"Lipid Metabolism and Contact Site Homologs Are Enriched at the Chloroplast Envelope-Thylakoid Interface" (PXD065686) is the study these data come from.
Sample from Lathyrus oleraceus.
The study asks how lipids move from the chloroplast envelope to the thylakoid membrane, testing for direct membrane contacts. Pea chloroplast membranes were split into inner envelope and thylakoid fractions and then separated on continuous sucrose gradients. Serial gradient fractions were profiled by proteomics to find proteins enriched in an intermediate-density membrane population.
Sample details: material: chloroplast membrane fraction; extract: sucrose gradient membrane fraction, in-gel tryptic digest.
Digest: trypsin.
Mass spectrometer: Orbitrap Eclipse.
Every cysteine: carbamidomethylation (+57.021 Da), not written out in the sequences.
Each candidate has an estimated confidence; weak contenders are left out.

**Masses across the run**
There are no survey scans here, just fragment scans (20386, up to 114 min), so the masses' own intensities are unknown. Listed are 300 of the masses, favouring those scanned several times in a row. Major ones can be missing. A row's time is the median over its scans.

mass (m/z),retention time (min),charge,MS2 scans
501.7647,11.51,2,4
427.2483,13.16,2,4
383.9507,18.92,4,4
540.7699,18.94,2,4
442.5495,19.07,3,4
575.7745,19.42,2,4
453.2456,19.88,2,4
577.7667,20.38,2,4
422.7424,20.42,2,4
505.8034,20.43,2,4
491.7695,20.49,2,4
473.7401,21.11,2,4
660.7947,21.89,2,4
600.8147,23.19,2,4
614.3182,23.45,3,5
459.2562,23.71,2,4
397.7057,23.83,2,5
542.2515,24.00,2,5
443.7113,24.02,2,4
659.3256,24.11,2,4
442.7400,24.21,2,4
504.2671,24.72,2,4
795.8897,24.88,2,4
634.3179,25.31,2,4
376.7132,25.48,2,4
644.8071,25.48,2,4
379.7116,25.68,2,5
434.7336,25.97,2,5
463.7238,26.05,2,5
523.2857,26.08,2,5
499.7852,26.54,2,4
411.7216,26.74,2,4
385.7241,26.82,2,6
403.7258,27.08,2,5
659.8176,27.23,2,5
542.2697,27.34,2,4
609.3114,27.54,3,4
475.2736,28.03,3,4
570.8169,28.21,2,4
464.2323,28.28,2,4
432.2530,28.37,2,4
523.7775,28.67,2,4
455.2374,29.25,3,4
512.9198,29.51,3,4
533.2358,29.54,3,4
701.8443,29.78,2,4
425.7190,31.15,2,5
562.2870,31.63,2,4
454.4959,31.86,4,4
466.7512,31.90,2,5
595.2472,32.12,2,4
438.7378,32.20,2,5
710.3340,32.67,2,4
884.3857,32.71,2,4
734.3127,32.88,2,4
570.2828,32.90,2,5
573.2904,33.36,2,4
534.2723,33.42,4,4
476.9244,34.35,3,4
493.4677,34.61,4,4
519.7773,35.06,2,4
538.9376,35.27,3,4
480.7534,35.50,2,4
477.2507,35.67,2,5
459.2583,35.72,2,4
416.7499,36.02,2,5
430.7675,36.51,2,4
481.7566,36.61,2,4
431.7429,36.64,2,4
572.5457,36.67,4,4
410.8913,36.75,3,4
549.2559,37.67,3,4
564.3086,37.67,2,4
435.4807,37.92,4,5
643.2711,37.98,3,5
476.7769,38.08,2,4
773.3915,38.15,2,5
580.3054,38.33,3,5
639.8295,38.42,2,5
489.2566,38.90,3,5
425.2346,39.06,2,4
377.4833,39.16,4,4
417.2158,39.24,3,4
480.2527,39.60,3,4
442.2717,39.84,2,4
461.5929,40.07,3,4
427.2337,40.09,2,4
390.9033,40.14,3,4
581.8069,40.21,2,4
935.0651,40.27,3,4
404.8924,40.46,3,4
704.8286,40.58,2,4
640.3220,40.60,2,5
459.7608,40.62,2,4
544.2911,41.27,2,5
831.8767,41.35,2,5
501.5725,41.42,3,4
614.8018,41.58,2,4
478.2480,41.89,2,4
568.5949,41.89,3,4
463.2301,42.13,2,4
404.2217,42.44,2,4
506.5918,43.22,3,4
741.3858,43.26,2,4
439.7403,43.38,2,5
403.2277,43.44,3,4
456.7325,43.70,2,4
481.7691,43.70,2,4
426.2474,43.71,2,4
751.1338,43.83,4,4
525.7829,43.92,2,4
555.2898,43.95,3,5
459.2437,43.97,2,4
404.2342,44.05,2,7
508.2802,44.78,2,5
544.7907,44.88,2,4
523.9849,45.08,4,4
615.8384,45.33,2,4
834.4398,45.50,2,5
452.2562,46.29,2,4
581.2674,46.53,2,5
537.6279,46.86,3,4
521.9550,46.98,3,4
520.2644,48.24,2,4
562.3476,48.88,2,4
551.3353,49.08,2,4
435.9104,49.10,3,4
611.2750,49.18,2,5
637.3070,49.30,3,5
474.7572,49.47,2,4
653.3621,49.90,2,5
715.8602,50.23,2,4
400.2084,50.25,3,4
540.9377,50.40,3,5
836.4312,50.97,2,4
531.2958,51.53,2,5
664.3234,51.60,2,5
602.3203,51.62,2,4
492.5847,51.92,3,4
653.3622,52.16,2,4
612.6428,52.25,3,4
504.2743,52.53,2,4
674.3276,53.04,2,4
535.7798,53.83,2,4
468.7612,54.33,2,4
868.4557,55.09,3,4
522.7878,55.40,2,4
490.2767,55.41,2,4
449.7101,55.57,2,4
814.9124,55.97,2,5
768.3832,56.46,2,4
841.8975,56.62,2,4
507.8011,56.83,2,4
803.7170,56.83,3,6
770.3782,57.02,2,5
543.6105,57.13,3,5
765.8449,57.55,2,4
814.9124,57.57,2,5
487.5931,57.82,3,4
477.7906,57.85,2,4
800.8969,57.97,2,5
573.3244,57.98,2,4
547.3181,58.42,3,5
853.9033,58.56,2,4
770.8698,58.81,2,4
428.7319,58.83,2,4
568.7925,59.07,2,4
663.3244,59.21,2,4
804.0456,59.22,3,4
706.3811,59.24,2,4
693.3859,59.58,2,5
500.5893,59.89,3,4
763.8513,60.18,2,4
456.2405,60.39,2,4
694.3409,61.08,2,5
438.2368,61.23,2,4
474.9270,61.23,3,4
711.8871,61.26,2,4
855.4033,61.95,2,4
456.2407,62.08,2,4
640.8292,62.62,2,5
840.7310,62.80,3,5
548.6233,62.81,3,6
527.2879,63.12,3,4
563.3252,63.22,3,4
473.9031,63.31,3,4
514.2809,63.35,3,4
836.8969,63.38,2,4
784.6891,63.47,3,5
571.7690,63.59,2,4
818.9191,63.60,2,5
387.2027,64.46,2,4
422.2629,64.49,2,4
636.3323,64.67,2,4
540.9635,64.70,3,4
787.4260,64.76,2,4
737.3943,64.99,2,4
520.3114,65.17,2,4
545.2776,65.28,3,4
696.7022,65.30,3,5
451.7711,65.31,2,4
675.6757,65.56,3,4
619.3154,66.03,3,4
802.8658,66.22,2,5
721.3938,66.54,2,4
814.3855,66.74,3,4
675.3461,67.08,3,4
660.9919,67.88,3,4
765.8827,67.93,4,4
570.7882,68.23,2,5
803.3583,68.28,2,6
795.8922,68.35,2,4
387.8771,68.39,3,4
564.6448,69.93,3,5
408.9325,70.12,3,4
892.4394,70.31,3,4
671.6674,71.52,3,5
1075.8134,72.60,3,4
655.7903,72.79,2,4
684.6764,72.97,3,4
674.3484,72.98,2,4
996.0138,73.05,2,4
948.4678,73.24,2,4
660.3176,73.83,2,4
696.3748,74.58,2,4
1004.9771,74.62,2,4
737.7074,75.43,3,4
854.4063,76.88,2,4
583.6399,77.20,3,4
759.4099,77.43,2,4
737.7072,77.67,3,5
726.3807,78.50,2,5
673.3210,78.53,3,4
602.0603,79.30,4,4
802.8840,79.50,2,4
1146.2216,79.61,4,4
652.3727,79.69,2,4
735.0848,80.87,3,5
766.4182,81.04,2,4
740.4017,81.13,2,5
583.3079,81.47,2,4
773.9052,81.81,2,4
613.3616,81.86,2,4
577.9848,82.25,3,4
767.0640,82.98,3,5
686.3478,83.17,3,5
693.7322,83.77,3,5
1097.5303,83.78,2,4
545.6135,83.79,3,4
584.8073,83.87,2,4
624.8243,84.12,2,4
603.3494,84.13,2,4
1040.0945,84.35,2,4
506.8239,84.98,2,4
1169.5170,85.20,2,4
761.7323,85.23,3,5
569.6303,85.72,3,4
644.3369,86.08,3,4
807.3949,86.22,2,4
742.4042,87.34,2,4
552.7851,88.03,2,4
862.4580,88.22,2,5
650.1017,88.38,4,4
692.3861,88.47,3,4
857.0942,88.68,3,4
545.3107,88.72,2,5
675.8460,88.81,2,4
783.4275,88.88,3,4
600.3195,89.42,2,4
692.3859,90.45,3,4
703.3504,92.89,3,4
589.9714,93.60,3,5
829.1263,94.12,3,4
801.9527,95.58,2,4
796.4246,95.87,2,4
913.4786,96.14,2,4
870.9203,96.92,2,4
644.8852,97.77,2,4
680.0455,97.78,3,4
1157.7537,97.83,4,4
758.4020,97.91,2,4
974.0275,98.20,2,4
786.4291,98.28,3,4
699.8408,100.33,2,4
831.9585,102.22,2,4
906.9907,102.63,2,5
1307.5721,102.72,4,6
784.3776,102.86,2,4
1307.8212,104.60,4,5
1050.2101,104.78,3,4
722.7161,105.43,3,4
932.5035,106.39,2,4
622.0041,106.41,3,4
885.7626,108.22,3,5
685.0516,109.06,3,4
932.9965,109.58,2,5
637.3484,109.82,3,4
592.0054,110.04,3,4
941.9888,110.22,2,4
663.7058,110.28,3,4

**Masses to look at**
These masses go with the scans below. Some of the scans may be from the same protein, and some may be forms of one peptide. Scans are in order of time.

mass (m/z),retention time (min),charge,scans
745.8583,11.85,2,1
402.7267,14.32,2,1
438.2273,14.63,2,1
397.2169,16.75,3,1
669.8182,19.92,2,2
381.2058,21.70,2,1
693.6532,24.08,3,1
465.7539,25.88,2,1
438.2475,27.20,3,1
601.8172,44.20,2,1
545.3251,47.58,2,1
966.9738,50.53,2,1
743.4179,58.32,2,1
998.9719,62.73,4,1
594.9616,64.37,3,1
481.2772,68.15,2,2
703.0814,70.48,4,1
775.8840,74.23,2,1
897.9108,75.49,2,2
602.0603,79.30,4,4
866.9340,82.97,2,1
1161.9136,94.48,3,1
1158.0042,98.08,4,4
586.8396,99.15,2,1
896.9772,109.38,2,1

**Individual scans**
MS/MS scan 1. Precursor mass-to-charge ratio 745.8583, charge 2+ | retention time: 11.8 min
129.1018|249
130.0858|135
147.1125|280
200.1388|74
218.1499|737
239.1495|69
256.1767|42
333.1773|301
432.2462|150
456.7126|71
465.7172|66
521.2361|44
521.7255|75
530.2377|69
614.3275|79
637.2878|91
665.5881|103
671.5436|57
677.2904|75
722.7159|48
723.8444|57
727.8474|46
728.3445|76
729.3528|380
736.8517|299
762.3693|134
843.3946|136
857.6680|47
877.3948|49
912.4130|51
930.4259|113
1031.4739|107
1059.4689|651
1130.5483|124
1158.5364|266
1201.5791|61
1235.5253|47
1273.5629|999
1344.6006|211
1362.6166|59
Suggested sequence: VRETQDNSEVDAK
ID confidence: 99%
From: Mechanosensitive ion channel protein 2, chloroplastic-like (KIW84_022986, A0A9D4YHN9)
Peaks accounted for: 129.1018 y1-H2O+; 130.0858 y1-NH3+; 147.1125 y1+; 200.1388 y2-H2O+; 218.1499 y2+; 239.1495 b2-NH3+; 256.1767 b2+; 333.1773 y3+; 432.2462 y4+; 456.7126 b8-H2O++; 465.7172 b8++; 521.2361 b9-H2O++; 521.7255 b9-NH3++; 530.2377 b9++; 614.3275 b5+; 637.2878 b11++; 729.3528 b6+; 736.8517 precursor-H2O++; 762.3693 y7+; 843.3946 b7+; 877.3948 y8+; 912.4130 b8-H2O+; 930.4259 b8+; 1031.4739 a9+; 1059.4689 b9+; 1130.5483 a10+; 1158.5364 b10+; 1273.5629 b11+; 1344.6006 b12+

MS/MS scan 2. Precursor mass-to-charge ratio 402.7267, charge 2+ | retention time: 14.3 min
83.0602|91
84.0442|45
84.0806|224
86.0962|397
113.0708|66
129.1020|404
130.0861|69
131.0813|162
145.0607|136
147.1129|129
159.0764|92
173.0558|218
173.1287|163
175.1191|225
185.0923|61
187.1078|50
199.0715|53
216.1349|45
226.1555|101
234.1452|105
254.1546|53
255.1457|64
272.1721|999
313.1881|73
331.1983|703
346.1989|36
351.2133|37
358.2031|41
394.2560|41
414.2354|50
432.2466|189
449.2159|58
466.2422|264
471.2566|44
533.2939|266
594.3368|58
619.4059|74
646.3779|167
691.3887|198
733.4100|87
Suggested sequence: ASLTTPSK
ID confidence: 99%
From: Glutathione S-transferase dhar3 (KIW84_053562, A0A9D4WTA4)
Peaks accounted for: 84.0806 immonium K-NH3; 86.0962 immonium L/I; 129.1020 y1-H2O+; 130.0861 y1-NH3+; 131.0813 a2+; 147.1129 y1+; 159.0764 b2+; 185.0923 internal PS; 216.1349 y2-H2O+; 234.1452 y2+; 313.1881 y3-H2O+; 331.1983 y3+; 358.2031 y7-H2O++; 414.2354 y4-H2O+; 432.2466 y4+; 533.2939 y5+; 646.3779 y6+; 733.4100 y7+

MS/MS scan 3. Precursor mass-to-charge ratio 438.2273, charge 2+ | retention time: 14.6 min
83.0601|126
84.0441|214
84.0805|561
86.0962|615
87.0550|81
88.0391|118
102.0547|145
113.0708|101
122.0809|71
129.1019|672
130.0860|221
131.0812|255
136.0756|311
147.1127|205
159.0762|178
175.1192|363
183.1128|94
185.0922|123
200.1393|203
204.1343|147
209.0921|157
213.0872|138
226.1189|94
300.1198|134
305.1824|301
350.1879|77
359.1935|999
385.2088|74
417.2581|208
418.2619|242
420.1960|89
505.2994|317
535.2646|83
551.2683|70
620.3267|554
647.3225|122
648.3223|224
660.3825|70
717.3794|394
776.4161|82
Suggested sequence: ASPDSITGK
ID confidence: 99%
From: CP12 domain-containing protein (KIW84_064411, A0A9D4WA57)
Peaks accounted for: 84.0805 immonium K-NH3; 86.0962 immonium L/I; 88.0391 immonium D; 129.1019 y1-H2O+; 130.0860 y1-NH3+; 131.0812 a2+; 147.1127 y1+; 159.0762 b2+; 185.0922 internal SP; 204.1343 y2+; 213.0872 internal PD; 300.1198 internal SPD; 305.1824 y3+; 350.1879 y7-H2O++; 359.1935 y7++; 418.2619 y4+; 505.2994 y5+; 620.3267 y6+; 717.3794 y7+

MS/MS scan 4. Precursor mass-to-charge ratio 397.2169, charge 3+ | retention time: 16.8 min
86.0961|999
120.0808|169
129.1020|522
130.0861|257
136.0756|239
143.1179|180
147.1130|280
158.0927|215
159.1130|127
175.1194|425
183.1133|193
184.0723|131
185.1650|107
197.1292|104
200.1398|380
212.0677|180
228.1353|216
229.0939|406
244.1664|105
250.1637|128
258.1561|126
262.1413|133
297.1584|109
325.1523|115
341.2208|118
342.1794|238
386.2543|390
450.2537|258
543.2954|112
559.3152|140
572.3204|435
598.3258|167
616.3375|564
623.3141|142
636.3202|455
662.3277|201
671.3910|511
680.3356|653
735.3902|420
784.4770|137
Suggested sequence: INNIVADM(ox)RK
ID confidence: 99%
From: Mechanosensitive ion channel protein 2, chloroplastic-like (KIW84_022986, A0A9D4YHN9)
Peaks accounted for: 86.0961 immonium L/I; 129.1020 y1-H2O+; 130.0861 y1-NH3+; 147.1130 y1+; 200.1398 a2+; 228.1353 b2+; 325.1523 b3-NH3+; 342.1794 b3+; 386.2543 y3-CH4SO+; 450.2537 y3+; 572.3204 y5-CH4SO+; 636.3202 y5+; 671.3910 y6-CH4SO+; 735.3902 y6+; 784.4770 y7-CH4SO+

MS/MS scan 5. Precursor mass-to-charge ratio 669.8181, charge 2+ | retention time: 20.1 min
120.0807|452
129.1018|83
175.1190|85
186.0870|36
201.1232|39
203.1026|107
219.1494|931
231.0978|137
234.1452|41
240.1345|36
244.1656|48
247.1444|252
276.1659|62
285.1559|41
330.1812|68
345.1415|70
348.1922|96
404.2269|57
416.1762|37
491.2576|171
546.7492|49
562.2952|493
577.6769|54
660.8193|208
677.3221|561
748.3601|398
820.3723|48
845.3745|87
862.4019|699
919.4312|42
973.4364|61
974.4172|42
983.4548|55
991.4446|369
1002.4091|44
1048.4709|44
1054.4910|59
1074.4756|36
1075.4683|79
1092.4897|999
Suggested sequence: FVTENADASQTR
ID confidence: 99%
From: Mechanosensitive ion channel protein 2, chloroplastic-like (KIW84_022986, A0A9D4YHN9)
Peaks accounted for: 120.0807 immonium F; 175.1190 y1+; 186.0870 internal NA; 201.1232 internal VT; 203.1026 internal TE-CO; 219.1494 a2+; 231.0978 internal TE; 247.1444 b2+; 276.1659 y2+; 330.1812 b3-H2O+; 345.1415 internal TEN; 348.1922 b3+; 404.2269 y3+; 416.1762 internal TENA; 491.2576 y4+; 546.7492 y10++; 562.2952 y5+; 660.8193 precursor-H2O++; 677.3221 y6+; 748.3601 y7+; 845.3745 y8-NH3+; 862.4019 y8+; 973.4364 y9-H2O+; 974.4172 y9-NH3+; 991.4446 y9+; 1074.4756 y10-H2O+; 1075.4683 y10-NH3+; 1092.4897 y10+

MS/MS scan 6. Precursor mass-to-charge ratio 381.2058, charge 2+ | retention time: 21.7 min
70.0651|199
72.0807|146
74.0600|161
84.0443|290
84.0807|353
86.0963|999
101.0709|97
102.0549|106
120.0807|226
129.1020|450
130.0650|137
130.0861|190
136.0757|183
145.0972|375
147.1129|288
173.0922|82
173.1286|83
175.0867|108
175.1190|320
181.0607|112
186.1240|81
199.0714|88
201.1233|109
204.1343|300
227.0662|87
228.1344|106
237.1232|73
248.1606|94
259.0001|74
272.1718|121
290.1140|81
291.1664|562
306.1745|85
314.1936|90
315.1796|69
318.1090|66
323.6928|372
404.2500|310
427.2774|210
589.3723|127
Suggested sequence: EDILSGK
ID confidence: 75%
Other possibilities: EVEISGK 5%; other 20%
From: SRP54-type proteins GTP-binding domain-containing protein (KIW84_045153, A0A9D5ARC7), if the peptide is right
Fragments explained for the first candidate: 84.0443 immonium E-H2O; 84.0807 immonium K-NH3; 86.0963 immonium L/I; 102.0549 a1+; 129.1020 y1-H2O+; 130.0861 y1-NH3+; 147.1129 y1+; 186.1240 y2-H2O+; 204.1343 y2+; 227.0662 b2-H2O+; 291.1664 y3+; 404.2500 y4+

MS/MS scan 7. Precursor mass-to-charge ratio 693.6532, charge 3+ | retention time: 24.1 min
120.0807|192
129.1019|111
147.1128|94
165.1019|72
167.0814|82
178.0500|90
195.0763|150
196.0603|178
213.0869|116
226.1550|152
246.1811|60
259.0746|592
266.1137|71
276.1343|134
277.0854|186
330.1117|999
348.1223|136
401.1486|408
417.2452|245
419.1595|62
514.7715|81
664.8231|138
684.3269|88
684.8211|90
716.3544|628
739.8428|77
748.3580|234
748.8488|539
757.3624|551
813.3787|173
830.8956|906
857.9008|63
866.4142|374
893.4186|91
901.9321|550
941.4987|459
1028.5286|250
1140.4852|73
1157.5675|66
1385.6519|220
Suggested sequence: EM(ox)AAFQGGNESPKPSDGNVK
ID confidence: 99%
From: Mechanosensitive ion channel protein 2, chloroplastic-like (KIW84_022986, A0A9D4YHN9)
Peaks accounted for: 120.0807 immonium F; 129.1019 y1-H2O+; 147.1128 y1+; 213.0869 b2-CH4SO+; 226.1550 internal PK; 246.1811 y2+; 259.0746 b2-H2O+; 276.1343 internal FQ; 277.0854 b2+; 330.1117 b3-H2O+; 348.1223 b3+; 401.1486 b4-H2O+; 417.2452 y4+; 419.1595 b4+; 514.7715 y10++; 664.8231 y13++; 684.3269 y14-H2O++; 684.8211 y14-NH3++; 716.3544 y7+; 748.3580 y15-H2O++; 748.8488 y15-NH3++; 757.3624 y15++; 830.8956 y16++; 857.9008 y17-NH3++; 866.4142 y17++; 893.4186 y18-NH3++; 901.9321 y18++; 941.4987 y9+; 1028.5286 y10+; 1157.5675 y11+; 1385.6519 y14+

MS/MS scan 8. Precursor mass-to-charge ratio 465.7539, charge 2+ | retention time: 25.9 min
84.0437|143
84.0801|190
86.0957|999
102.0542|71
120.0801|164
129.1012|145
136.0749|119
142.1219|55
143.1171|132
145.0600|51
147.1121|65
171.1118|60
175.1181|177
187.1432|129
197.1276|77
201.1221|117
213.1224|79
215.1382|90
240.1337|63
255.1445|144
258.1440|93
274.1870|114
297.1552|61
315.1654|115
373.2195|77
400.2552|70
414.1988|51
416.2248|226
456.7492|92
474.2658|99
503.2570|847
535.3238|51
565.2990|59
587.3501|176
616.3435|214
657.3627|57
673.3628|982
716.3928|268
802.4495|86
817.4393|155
Suggested sequence: SGLGLSGSPR
ID confidence: 99%
From: Chloroplast 40 kDa outer membrane envelope protein (OEP40, A0A144L7G4)
Peaks accounted for: 86.0957 immonium L/I; 143.1171 internal GL-CO; 145.0600 b2+; 171.1118 internal GL; 175.1181 y1+; 201.1221 internal LS; 240.1337 b3-H2O+; 255.1445 y2-NH3+; 258.1440 b3+; 297.1552 b4-H2O+; 315.1654 b4+; 416.2248 y4+; 456.7492 precursor-H2O++; 503.2570 y5+; 616.3435 y6+; 673.3628 y7+

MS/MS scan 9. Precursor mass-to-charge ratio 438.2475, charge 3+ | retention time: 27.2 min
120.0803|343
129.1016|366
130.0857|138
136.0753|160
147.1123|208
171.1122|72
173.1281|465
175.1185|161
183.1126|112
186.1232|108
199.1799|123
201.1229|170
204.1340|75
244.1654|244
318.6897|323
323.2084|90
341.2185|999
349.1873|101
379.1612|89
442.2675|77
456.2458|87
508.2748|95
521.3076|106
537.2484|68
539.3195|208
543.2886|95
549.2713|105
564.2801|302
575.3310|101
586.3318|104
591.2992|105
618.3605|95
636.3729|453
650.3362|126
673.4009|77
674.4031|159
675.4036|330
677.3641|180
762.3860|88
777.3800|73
Suggested sequence: GKYSGALPPTPPK
ID confidence: 99%
From: Rieske domain-containing protein (KIW84_071846, A0A9D4VJC8)
Peaks accounted for: 129.1016 y1-H2O+; 130.0857 y1-NH3+; 136.0753 immonium Y; 147.1123 y1+; 171.1122 y3++; 186.1232 b2+; 244.1654 y2+; 318.6897 y6++; 323.2084 y3-H2O+; 341.2185 y3+; 349.1873 b3+; 379.1612 internal YSGA; 442.2675 y4+; 521.3076 y5-H2O+; 539.3195 y5+; 564.2801 b6+; 618.3605 y6-H2O+; 636.3729 y6+; 677.3641 b7+

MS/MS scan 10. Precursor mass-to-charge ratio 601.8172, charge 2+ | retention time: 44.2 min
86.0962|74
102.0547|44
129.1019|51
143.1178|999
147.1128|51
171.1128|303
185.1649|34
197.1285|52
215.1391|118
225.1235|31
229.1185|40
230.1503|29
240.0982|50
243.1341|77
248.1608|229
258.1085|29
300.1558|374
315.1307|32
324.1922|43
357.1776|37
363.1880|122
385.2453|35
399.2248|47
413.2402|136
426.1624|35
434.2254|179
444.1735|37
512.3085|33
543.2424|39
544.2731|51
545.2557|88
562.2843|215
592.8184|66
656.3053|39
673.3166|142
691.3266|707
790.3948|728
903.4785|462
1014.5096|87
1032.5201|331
Suggested sequence: GIELVEQADTK
ID confidence: 99%
From: Small ribosomal subunit protein uS3c (rps3, D5MAM8)
Peaks accounted for: 86.0962 immonium L/I; 102.0547 immonium E; 129.1019 y1-H2O+; 143.1178 a2+; 147.1128 y1+; 171.1128 b2+; 215.1391 internal IE-CO; 225.1235 internal IE-H2O; 229.1185 internal VE; 230.1503 y2-H2O+; 240.0982 internal EQ-H2O; 243.1341 internal IE; 248.1608 y2+; 258.1085 internal EQ; 300.1558 b3+; 315.1307 internal QAD; 357.1776 internal VEQ; 363.1880 y3+; 385.2453 a4+; 413.2402 b4+; 434.2254 y4+; 444.1735 internal EQAD; 512.3085 b5+; 544.2731 y5-H2O+; 545.2557 y5-NH3+; 562.2843 y5+; 592.8184 precursor-H2O++; 673.3166 y6-H2O+; 691.3266 y6+; 790.3948 y7+; 903.4785 y8+; 1014.5096 y9-H2O+; 1032.5201 y9+

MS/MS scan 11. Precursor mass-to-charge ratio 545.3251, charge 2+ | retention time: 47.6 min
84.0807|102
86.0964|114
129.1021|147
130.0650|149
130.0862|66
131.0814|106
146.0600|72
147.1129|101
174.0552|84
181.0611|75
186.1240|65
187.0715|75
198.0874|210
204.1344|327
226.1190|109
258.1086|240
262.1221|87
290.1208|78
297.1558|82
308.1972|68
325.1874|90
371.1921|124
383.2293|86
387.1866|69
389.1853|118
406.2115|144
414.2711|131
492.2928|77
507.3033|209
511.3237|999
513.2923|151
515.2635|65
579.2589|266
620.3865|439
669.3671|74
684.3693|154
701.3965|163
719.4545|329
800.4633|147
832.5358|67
Suggested sequence: ADALVIGFRK
ID confidence: 99%
From: Rieske domain-containing protein (KIW84_071846, A0A9D4VJC8)
Peaks accounted for: 84.0807 immonium K-NH3; 86.0964 immonium L/I; 129.1021 y1-H2O+; 130.0862 y1-NH3+; 147.1129 y1+; 187.0715 b2+; 258.1086 b3+; 371.1921 b4+; 507.3033 y4+; 620.3865 y5+; 719.4545 y6+; 832.5358 y7+

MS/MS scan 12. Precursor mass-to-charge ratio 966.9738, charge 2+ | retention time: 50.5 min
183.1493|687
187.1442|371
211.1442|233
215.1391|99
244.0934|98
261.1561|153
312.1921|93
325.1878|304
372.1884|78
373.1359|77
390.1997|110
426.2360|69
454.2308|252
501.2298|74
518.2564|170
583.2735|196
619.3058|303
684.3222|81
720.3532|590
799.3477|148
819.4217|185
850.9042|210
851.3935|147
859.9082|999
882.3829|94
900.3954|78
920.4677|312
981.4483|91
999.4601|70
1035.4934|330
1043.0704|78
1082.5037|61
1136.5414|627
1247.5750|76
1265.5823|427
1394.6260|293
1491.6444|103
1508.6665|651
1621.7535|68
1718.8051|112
Suggested sequence: TLPINEETDTVTTQENK
ID confidence: 99%
From: Mechanosensitive ion channel protein 2, chloroplastic-like (KIW84_022986, A0A9D4YHN9)
Peaks accounted for: 183.1493 internal LP-CO; 187.1442 a2+; 211.1442 internal LP; 215.1391 b2+; 244.0934 internal NE; 261.1561 y2+; 312.1921 b3+; 325.1878 internal PIN; 372.1884 y3-H2O+; 373.1359 internal NEE; 390.1997 y3+; 454.2308 internal PINE; 501.2298 y4-NH3+; 518.2564 y4+; 583.2735 internal PINEE; 619.3058 y5+; 684.3222 internal PINEET; 720.3532 y6+; 819.4217 y7+; 850.9042 y15-H2O++; 851.3935 y15-NH3++; 859.9082 y15++; 920.4677 y8+; 1035.4934 y9+; 1136.5414 y10+; 1247.5750 y11-H2O+; 1265.5823 y11+; 1394.6260 y12+; 1491.6444 y13-NH3+; 1508.6665 y13+; 1621.7535 y14+; 1718.8051 y15+

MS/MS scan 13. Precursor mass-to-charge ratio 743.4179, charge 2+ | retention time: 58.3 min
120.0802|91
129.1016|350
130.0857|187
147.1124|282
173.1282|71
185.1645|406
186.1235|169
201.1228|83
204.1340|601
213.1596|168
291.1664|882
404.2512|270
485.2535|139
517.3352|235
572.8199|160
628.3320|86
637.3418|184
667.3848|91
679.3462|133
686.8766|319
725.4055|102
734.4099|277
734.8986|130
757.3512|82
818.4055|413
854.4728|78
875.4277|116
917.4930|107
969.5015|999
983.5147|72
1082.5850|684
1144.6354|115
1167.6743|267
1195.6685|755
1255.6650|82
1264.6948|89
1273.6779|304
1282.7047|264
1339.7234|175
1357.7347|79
Suggested sequence: IVENLREDILSGK
ID confidence: 99%
From: SRP54-type proteins GTP-binding domain-containing protein (KIW84_045153, A0A9D5ARC7)
Peaks accounted for: 129.1016 y1-H2O+; 130.0857 y1-NH3+; 147.1124 y1+; 173.1282 internal LS-CO; 185.1645 a2+; 186.1235 y2-H2O+; 201.1228 internal LS; 204.1340 y2+; 213.1596 b2+; 291.1664 y3+; 404.2512 y4+; 485.2535 b8++; 517.3352 y5+; 572.8199 y10++; 628.3320 y11-H2O++; 637.3418 y11++; 686.8766 y12++; 734.4099 precursor-H2O++; 734.8986 precursor-NH3++; 854.4728 b7+; 969.5015 b8+; 1082.5850 b9+; 1144.6354 y10+; 1167.6743 a10+; 1195.6685 b10+; 1255.6650 y11-H2O+; 1264.6948 b11-H2O+; 1273.6779 y11+; 1282.7047 b11+; 1339.7234 b12+

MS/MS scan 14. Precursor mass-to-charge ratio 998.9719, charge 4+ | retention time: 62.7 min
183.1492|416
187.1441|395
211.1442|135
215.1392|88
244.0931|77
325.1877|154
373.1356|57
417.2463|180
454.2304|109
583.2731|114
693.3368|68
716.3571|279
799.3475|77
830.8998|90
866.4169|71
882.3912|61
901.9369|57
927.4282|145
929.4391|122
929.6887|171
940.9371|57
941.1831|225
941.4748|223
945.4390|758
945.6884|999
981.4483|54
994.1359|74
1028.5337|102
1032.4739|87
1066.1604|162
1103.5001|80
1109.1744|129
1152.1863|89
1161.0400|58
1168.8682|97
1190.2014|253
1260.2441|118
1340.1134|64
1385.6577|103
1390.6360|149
Compared with scan 7, this peptide measures about 1913.92 Da heavier. Shared peaks include scan 7's y4+, y7+, y10+, y14+, y16++, y17++ and y18++.
Suggested sequence: TLPINEETDTVTTQENKEM(ox)AAFQGGNESPKPSDGNVK
ID confidence: 90%
From: Mechanosensitive ion channel protein 2, chloroplastic-like (KIW84_022986, A0A9D4YHN9)
Peaks accounted for: 183.1492 internal LP-CO; 187.1441 a2+; 211.1442 internal LP; 215.1392 b2+; 244.0931 internal NE; 325.1877 internal PIN; 373.1356 internal NEE; 417.2463 y4+; 454.2304 internal PINE; 583.2731 internal PINEE; 693.3368 y14++; 716.3571 y7+; 830.8998 y16++; 866.4169 y17++; 901.9369 y18++; 927.4282 y26+++; 945.4390 y35++++; 945.6884 y35++++ M+1; 994.1359 y28+++; 1028.5337 y10+; 1032.4739 y29+++; 1066.1604 y30+++; 1109.1744 y31+++; 1152.1863 y32+++; 1161.0400 y22++; 1190.2014 y33+++; 1260.2441 y35+++; 1340.1134 y25++; 1385.6577 y14+; 1390.6360 y26++

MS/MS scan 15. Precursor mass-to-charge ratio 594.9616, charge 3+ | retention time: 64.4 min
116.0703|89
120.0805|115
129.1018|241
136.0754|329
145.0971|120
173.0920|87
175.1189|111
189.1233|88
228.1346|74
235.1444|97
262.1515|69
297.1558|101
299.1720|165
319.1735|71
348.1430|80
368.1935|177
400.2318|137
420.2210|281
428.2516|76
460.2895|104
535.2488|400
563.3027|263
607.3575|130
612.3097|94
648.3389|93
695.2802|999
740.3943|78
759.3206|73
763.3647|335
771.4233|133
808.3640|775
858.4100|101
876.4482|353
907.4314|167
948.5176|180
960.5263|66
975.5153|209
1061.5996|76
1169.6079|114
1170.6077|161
Suggested sequence: GKELGYDIVLCDTSGR
ID confidence: 99%
From: SRP54-type proteins GTP-binding domain-containing protein (KIW84_045153, A0A9D5ARC7)
Peaks accounted for: 136.0754 immonium Y; 175.1189 y1+; 297.1558 b3-H2O+; 319.1735 y3+; 348.1430 y6++; 420.2210 y4+; 428.2516 b4+; 535.2488 y5+; 648.3389 b6+; 695.2802 y6+; 763.3647 b7+; 808.3640 y7+; 876.4482 b8+; 907.4314 y8+; 975.5153 b9+

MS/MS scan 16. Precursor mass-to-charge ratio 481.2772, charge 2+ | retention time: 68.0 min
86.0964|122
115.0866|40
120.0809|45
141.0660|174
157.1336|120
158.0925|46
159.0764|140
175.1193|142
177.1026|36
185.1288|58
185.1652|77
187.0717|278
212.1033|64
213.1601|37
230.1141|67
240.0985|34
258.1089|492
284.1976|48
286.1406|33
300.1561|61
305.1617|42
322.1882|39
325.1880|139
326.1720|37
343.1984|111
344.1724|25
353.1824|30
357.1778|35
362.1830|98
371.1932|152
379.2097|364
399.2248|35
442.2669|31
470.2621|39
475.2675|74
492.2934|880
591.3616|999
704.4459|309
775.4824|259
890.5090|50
Relative to scan 11, this peptide measures about 128.10 Da lighter. Shared peaks include scan 11's b2+, b3+ and b4+. Shifted by that mass: that scan's y4+ to 379.2097 (y3+ here), y5+ to 492.2934 (y4+ here), y6+ to 591.3616 (y5+ here), y7+ to 704.4459 (y6+ here).
Suggested sequence: ADALVIGFR
ID confidence: 99%
From: Rieske domain-containing protein (KIW84_071846, A0A9D4VJC8)
Peaks accounted for: 86.0964 immonium L/I; 120.0809 immonium F; 157.1336 internal AL-CO; 158.0925 y1-NH3+; 159.0764 a2+; 175.1193 y1+; 185.1288 internal AL; 185.1652 internal LV-CO; 187.0717 b2+; 213.1601 internal LV; 230.1141 a3+; 240.0985 b3-H2O+; 258.1089 b3+; 284.1976 internal ALV; 300.1561 internal DAL; 305.1617 y2-NH3+; 322.1882 y2+; 343.1984 a4+; 353.1824 b4-H2O+; 362.1830 y3-NH3+; 371.1932 b4+; 379.2097 y3+; 399.2248 internal DALV; 442.2669 a5+; 470.2621 b5+; 475.2675 y4-NH3+; 492.2934 y4+; 591.3616 y5+; 704.4459 y6+; 775.4824 y7+; 890.5090 y8+

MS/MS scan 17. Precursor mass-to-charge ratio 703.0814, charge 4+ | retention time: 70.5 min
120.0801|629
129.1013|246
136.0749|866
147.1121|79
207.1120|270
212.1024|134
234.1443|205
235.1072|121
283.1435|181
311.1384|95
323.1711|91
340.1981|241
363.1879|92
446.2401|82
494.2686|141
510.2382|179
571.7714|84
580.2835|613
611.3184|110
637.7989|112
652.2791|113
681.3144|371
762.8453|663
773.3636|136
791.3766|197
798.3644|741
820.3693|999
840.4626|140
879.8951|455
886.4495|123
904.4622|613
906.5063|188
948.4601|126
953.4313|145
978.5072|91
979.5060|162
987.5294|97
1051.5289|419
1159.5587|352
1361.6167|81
Suggested sequence: SKFM(ox)PPSIFYAYSDPNKPASSDESK
ID confidence: 98%
From: Rieske domain-containing protein (KIW84_071846, A0A9D4VJC8)
Peaks accounted for: 120.0801 immonium F; 129.1013 y1-H2O+; 136.0749 immonium Y; 147.1121 y1+; 207.1120 internal YA-CO; 212.1024 internal PN; 234.1443 y2+; 235.1072 internal YA; 283.1435 internal FY-CO; 311.1384 internal FY; 340.1981 internal PNK; 363.1879 y3+; 446.2401 b4-CH4SO+; 510.2382 b4+; 571.7714 y11-NH3++; 580.2835 y11++; 637.7989 y12++; 652.2791 y6+; 681.3144 y13++; 762.8453 y14++; 773.3636 b7-H2O+; 791.3766 b7+; 798.3644 y15++; 820.3693 y8+; 840.4626 b8-CH4SO+; 879.8951 y16++; 886.4495 b8-H2O+; 904.4622 b8+; 948.4601 y9+; 953.4313 y17++; 987.5294 b9-CH4SO+; 1051.5289 b9+; 1159.5587 y11+; 1361.6167 y13+

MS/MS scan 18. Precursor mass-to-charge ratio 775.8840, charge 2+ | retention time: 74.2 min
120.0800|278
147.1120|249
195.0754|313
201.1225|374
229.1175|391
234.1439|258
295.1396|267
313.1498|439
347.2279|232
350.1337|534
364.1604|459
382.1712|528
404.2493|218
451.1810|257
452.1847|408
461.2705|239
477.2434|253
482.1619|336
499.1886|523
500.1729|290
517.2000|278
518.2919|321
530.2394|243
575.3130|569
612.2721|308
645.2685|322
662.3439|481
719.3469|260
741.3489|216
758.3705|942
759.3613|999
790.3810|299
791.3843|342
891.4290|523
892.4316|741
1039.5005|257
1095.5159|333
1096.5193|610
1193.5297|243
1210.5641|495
Suggested sequence: LDINGFTANQGWSK
ID confidence: 99%
From: Rieske domain-containing protein (KIW84_071846, A0A9D4VJC8)
Peaks accounted for: 120.0800 immonium F; 147.1120 y1+; 201.1225 a2+; 229.1175 b2+; 234.1439 y2+; 477.2434 y4+; 719.3469 y6+; 790.3810 y7+; 891.4290 y8+; 1095.5159 y10+

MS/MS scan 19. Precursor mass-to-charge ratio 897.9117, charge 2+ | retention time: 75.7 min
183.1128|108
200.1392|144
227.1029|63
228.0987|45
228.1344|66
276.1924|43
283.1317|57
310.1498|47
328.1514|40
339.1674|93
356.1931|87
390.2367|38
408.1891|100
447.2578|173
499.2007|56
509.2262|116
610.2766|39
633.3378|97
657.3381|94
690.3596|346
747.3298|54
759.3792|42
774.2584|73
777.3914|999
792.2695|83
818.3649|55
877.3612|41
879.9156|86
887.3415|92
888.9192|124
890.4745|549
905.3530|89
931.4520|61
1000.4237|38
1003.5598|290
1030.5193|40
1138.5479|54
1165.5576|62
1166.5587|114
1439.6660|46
Suggested sequence: unassigned
Part of the spectrum fits: QVQCISFIAHTPETY (2+), giving 228.1344 b2+; 356.1931 b3+; 509.2262 y4+; 747.3298 y6+; 818.3649 y7+; 931.4520 y8+; 1165.5576 y10+

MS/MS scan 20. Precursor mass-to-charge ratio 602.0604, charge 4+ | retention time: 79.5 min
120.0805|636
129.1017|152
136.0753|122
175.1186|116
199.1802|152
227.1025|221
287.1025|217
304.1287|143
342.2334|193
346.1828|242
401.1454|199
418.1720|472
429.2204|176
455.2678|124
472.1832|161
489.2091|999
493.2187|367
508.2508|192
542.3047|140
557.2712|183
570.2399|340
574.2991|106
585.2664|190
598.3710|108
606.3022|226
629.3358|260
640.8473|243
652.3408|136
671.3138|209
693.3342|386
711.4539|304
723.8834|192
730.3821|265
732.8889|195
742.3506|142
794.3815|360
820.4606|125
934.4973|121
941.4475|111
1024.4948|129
Suggested sequence: KKPPFIPEIDDPSFTSLM(ox)GNR
ID confidence: 99%
From: Rieske domain-containing protein (KIW84_071846, A0A9D4VJC8)
Peaks accounted for: 120.0805 immonium F; 129.1017 b2++; 175.1186 y1+; 346.1828 y3+; 429.2204 y4-CH4SO+; 455.2678 internal PPFI; 493.2187 y4+; 542.3047 y5-CH4SO+; 570.2399 internal PEIDD; 598.3710 b5+; 606.3022 y5+; 629.3358 y6-CH4SO+; 640.8473 b11++; 693.3342 y6+; 711.4539 b6+; 723.8834 b13-H2O++; 730.3821 y7-CH4SO+; 732.8889 b13++; 794.3815 y7+; 941.4475 y8+

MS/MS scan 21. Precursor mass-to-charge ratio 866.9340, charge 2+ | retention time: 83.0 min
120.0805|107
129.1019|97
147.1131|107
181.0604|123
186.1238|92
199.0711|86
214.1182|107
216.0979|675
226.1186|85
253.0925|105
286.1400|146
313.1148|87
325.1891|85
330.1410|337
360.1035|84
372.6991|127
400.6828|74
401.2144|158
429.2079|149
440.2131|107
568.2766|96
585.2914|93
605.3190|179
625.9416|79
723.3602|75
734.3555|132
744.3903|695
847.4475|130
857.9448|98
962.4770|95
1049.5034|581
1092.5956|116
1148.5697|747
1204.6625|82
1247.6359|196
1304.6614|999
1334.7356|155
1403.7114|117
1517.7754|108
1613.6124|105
Suggested sequence: SQNVGVVSDLESELEK
ID confidence: 99%
From: Chloroplast 40 kDa outer membrane envelope protein (OEP40, A0A144L7G4)
Peaks accounted for: 129.1019 y1-H2O+; 147.1131 y1+; 186.1238 internal NV-CO; 199.0711 b2-NH3+; 214.1182 internal NV; 216.0979 b2+; 313.1148 b3-NH3+; 330.1410 b3+; 401.2144 a4+; 429.2079 b4+; 568.2766 b6-NH3+; 585.2914 b6+; 605.3190 y5+; 734.3555 y6+; 847.4475 y7+; 962.4770 y8+; 1049.5034 y9+; 1148.5697 y10+; 1247.6359 y11+; 1304.6614 y12+; 1403.7114 y13+; 1517.7754 y14+

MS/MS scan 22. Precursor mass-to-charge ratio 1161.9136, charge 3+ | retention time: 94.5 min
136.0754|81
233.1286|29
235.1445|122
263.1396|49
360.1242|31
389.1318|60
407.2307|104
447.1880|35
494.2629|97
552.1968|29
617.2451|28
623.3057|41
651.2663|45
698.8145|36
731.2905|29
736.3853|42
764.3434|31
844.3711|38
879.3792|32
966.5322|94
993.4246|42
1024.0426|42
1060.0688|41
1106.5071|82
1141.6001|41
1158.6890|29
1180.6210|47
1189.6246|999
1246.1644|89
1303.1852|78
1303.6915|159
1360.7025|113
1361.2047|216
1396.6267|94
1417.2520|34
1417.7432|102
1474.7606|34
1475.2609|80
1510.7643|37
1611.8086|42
Suggested sequence: VYSDADLDNIPYADSETVSNRPLLVIESPYK
ID confidence: 90%
From: Mechanosensitive ion channel protein 2, chloroplastic-like (KIW84_022986, A0A9D4YHN9)
Peaks accounted for: 136.0754 immonium Y; 235.1445 a2+; 263.1396 b2+; 389.1318 internal SDAD; 407.2307 y3+; 447.1880 b4-H2O+; 494.2629 y4+; 623.3057 y5+; 651.2663 b6+; 736.3853 y6+; 764.3434 b7+; 879.3792 b8+; 966.5322 y17++; 993.4246 b9+; 1024.0426 y18++; 1106.5071 b10+; 1158.6890 y10+; 1180.6210 y21-H2O++; 1189.6246 y21++; 1246.1644 y22++; 1303.1852 y23++; 1303.6915 y23++ M+1; 1360.7025 y24++; 1361.2047 y24++ M+1; 1417.2520 y25++; 1417.7432 y25++ M+1; 1474.7606 y26++; 1475.2609 y26++ M+1

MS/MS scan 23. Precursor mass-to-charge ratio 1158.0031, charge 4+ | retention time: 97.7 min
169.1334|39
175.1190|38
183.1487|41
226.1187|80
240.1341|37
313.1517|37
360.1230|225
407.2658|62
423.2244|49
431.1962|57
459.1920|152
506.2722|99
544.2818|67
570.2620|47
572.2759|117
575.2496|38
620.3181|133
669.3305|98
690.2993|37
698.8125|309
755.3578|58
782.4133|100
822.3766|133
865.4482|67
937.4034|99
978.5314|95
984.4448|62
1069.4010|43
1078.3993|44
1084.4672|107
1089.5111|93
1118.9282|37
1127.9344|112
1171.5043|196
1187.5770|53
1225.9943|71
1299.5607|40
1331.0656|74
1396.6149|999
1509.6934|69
Suggested sequence: no confident match

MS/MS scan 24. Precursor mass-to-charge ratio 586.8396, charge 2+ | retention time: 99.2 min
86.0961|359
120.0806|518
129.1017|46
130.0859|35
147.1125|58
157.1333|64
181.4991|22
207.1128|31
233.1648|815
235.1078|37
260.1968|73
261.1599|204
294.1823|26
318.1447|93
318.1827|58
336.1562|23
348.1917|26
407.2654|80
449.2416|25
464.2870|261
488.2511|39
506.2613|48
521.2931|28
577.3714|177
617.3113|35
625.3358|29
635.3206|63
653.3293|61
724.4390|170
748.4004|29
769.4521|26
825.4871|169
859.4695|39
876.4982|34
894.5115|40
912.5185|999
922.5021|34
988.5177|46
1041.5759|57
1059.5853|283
Suggested sequence: IFSTFIGFLK
ID confidence: 99%
From: Glutathione S-transferase dhar3 (KIW84_053562, A0A9D4WTA4)
Peaks accounted for: 86.0961 immonium L/I; 120.0806 immonium F; 129.1017 y1-H2O+; 130.0859 y1-NH3+; 147.1125 y1+; 207.1128 internal FS-CO; 233.1648 a2+; 235.1078 internal FS; 260.1968 y2+; 261.1599 b2+; 318.1447 internal FST-H2O; 318.1827 internal FIG; 336.1562 internal FST; 348.1917 b3+; 407.2654 y3+; 449.2416 b4+; 464.2870 y4+; 521.2931 y9-H2O++; 577.3714 y5+; 724.4390 y6+; 748.4004 b7-H2O+; 825.4871 y7+; 894.5115 y8-H2O+; 912.5185 y8+; 1041.5759 y9-H2O+; 1059.5853 y9+

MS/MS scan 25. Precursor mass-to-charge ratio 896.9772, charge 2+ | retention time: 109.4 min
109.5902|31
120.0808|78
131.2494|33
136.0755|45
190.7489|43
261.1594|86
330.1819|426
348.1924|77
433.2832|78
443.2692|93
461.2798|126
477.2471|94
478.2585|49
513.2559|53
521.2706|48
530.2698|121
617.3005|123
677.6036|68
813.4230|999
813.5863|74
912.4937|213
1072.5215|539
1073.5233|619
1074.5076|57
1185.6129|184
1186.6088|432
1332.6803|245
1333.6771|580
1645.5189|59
Suggested sequence: FSLIFICVPVSPGNSR
ID confidence: 98%
From: Rieske domain-containing protein (KIW84_071846, A0A9D4VJC8)
Peaks accounted for: 120.0808 immonium F; 261.1594 internal IF; 330.1819 b3-H2O+; 348.1924 b3+; 433.2832 a4+; 443.2692 b4-H2O+; 461.2798 b4+; 530.2698 y5+; 617.3005 y6+; 813.4230 y8+; 912.4937 y9+; 1072.5215 y10+; 1073.5233 y10+ M+1; 1185.6129 y11+; 1332.6803 y12+

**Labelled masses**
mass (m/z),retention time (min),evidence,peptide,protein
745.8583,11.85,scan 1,VRETQDNSEVDAK,"Mechanosensitive ion channel protein 2, chloroplastic-like (A0A9D4YHN9)"
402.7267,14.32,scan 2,ASLTTPSK,Glutathione S-transferase dhar3 (A0A9D4WTA4)
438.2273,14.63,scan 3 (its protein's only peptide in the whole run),ASPDSITGK,CP12 domain-containing protein (A0A9D4WA57) (rests on one peptide)
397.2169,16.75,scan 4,INNIVADM(ox)RK,"Mechanosensitive ion channel protein 2, chloroplastic-like (A0A9D4YHN9)"
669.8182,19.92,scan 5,FVTENADASQTR,"Mechanosensitive ion channel protein 2, chloroplastic-like (A0A9D4YHN9)"
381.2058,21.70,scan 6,EDILSGK (uncertain),"SRP54-type proteins GTP-binding domain-containing protein (A0A9D5ARC7), if the peptide is right"
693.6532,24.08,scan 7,EM(ox)AAFQGGNESPKPSDGNVK,"Mechanosensitive ion channel protein 2, chloroplastic-like (A0A9D4YHN9)"
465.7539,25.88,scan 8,SGLGLSGSPR,OEP40
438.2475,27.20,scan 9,GKYSGALPPTPPK,Rieske domain-containing protein (A0A9D4VJC8)
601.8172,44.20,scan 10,GIELVEQADTK,rps3
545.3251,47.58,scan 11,ADALVIGFRK,Rieske domain-containing protein (A0A9D4VJC8)
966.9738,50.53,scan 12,TLPINEETDTVTTQENK,"Mechanosensitive ion channel protein 2, chloroplastic-like (A0A9D4YHN9)"
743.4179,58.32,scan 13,IVENLREDILSGK,SRP54-type proteins GTP-binding domain-containing protein (A0A9D5ARC7)
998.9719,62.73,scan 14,TLPINEETDTVTTQENKEM(ox)AAFQGGNESPKPSDGNVK,"Mechanosensitive ion channel protein 2, chloroplastic-like (A0A9D4YHN9)"
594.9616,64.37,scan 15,GKELGYDIVLCDTSGR,SRP54-type proteins GTP-binding domain-containing protein (A0A9D5ARC7)
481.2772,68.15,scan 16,ADALVIGFR,Rieske domain-containing protein (A0A9D4VJC8)
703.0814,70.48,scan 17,SKFM(ox)PPSIFYAYSDPNKPASSDESK,Rieske domain-containing protein (A0A9D4VJC8)
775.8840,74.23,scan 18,LDINGFTANQGWSK,Rieske domain-containing protein (A0A9D4VJC8)
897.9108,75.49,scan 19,unknown,-
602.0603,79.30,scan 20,KKPPFIPEIDDPSFTSLM(ox)GNR,Rieske domain-containing protein (A0A9D4VJC8)
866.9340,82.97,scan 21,SQNVGVVSDLESELEK,OEP40
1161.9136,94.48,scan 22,VYSDADLDNIPYADSETVSNRPLLVIESPYK,"Mechanosensitive ion channel protein 2, chloroplastic-like (A0A9D4YHN9)"
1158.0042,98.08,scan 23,unknown,-
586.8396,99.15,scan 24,IFSTFIGFLK,Glutathione S-transferase dhar3 (A0A9D4WTA4)
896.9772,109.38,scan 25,FSLIFICVPVSPGNSR,Rieske domain-containing protein (A0A9D4VJC8)

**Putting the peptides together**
- Scans 1, 4, 5, 7, 12, 14 and 22: 7 peptides of Mechanosensitive ion channel protein 2, chloroplastic-like (KIW84_022986, A0A9D4YHN9). These scans cover residues 222-233, 376-385, 462-492, 537-549 and 678-714 of its 714 residues.
- Scans 2 and 24: 2 peptides of Glutathione S-transferase dhar3 (KIW84_053562, A0A9D4WTA4). These scans cover residues 61-68 and 154-163 of its 264 residues.
- Scans 8 and 21: 2 peptides of Chloroplast 40 kDa outer membrane envelope protein (OEP40, A0A144L7G4). These scans cover residues 82-91 and 361-376 of its 389 residues.
- Scans 9, 11, 16, 17, 18, 20 and 25: 7 peptides of Rieske domain-containing protein (KIW84_071846, A0A9D4VJC8). These scans cover residues 215-235, 286-324, 332-347, 409-418 and 432-444 of its 534 residues.
- Scans 13 and 15: 2 peptides of SRP54-type proteins GTP-binding domain-containing protein (KIW84_045153, A0A9D5ARC7). These scans cover residues 118-130 and 244-259 of its 367 residues. Scan 6 may belong here too.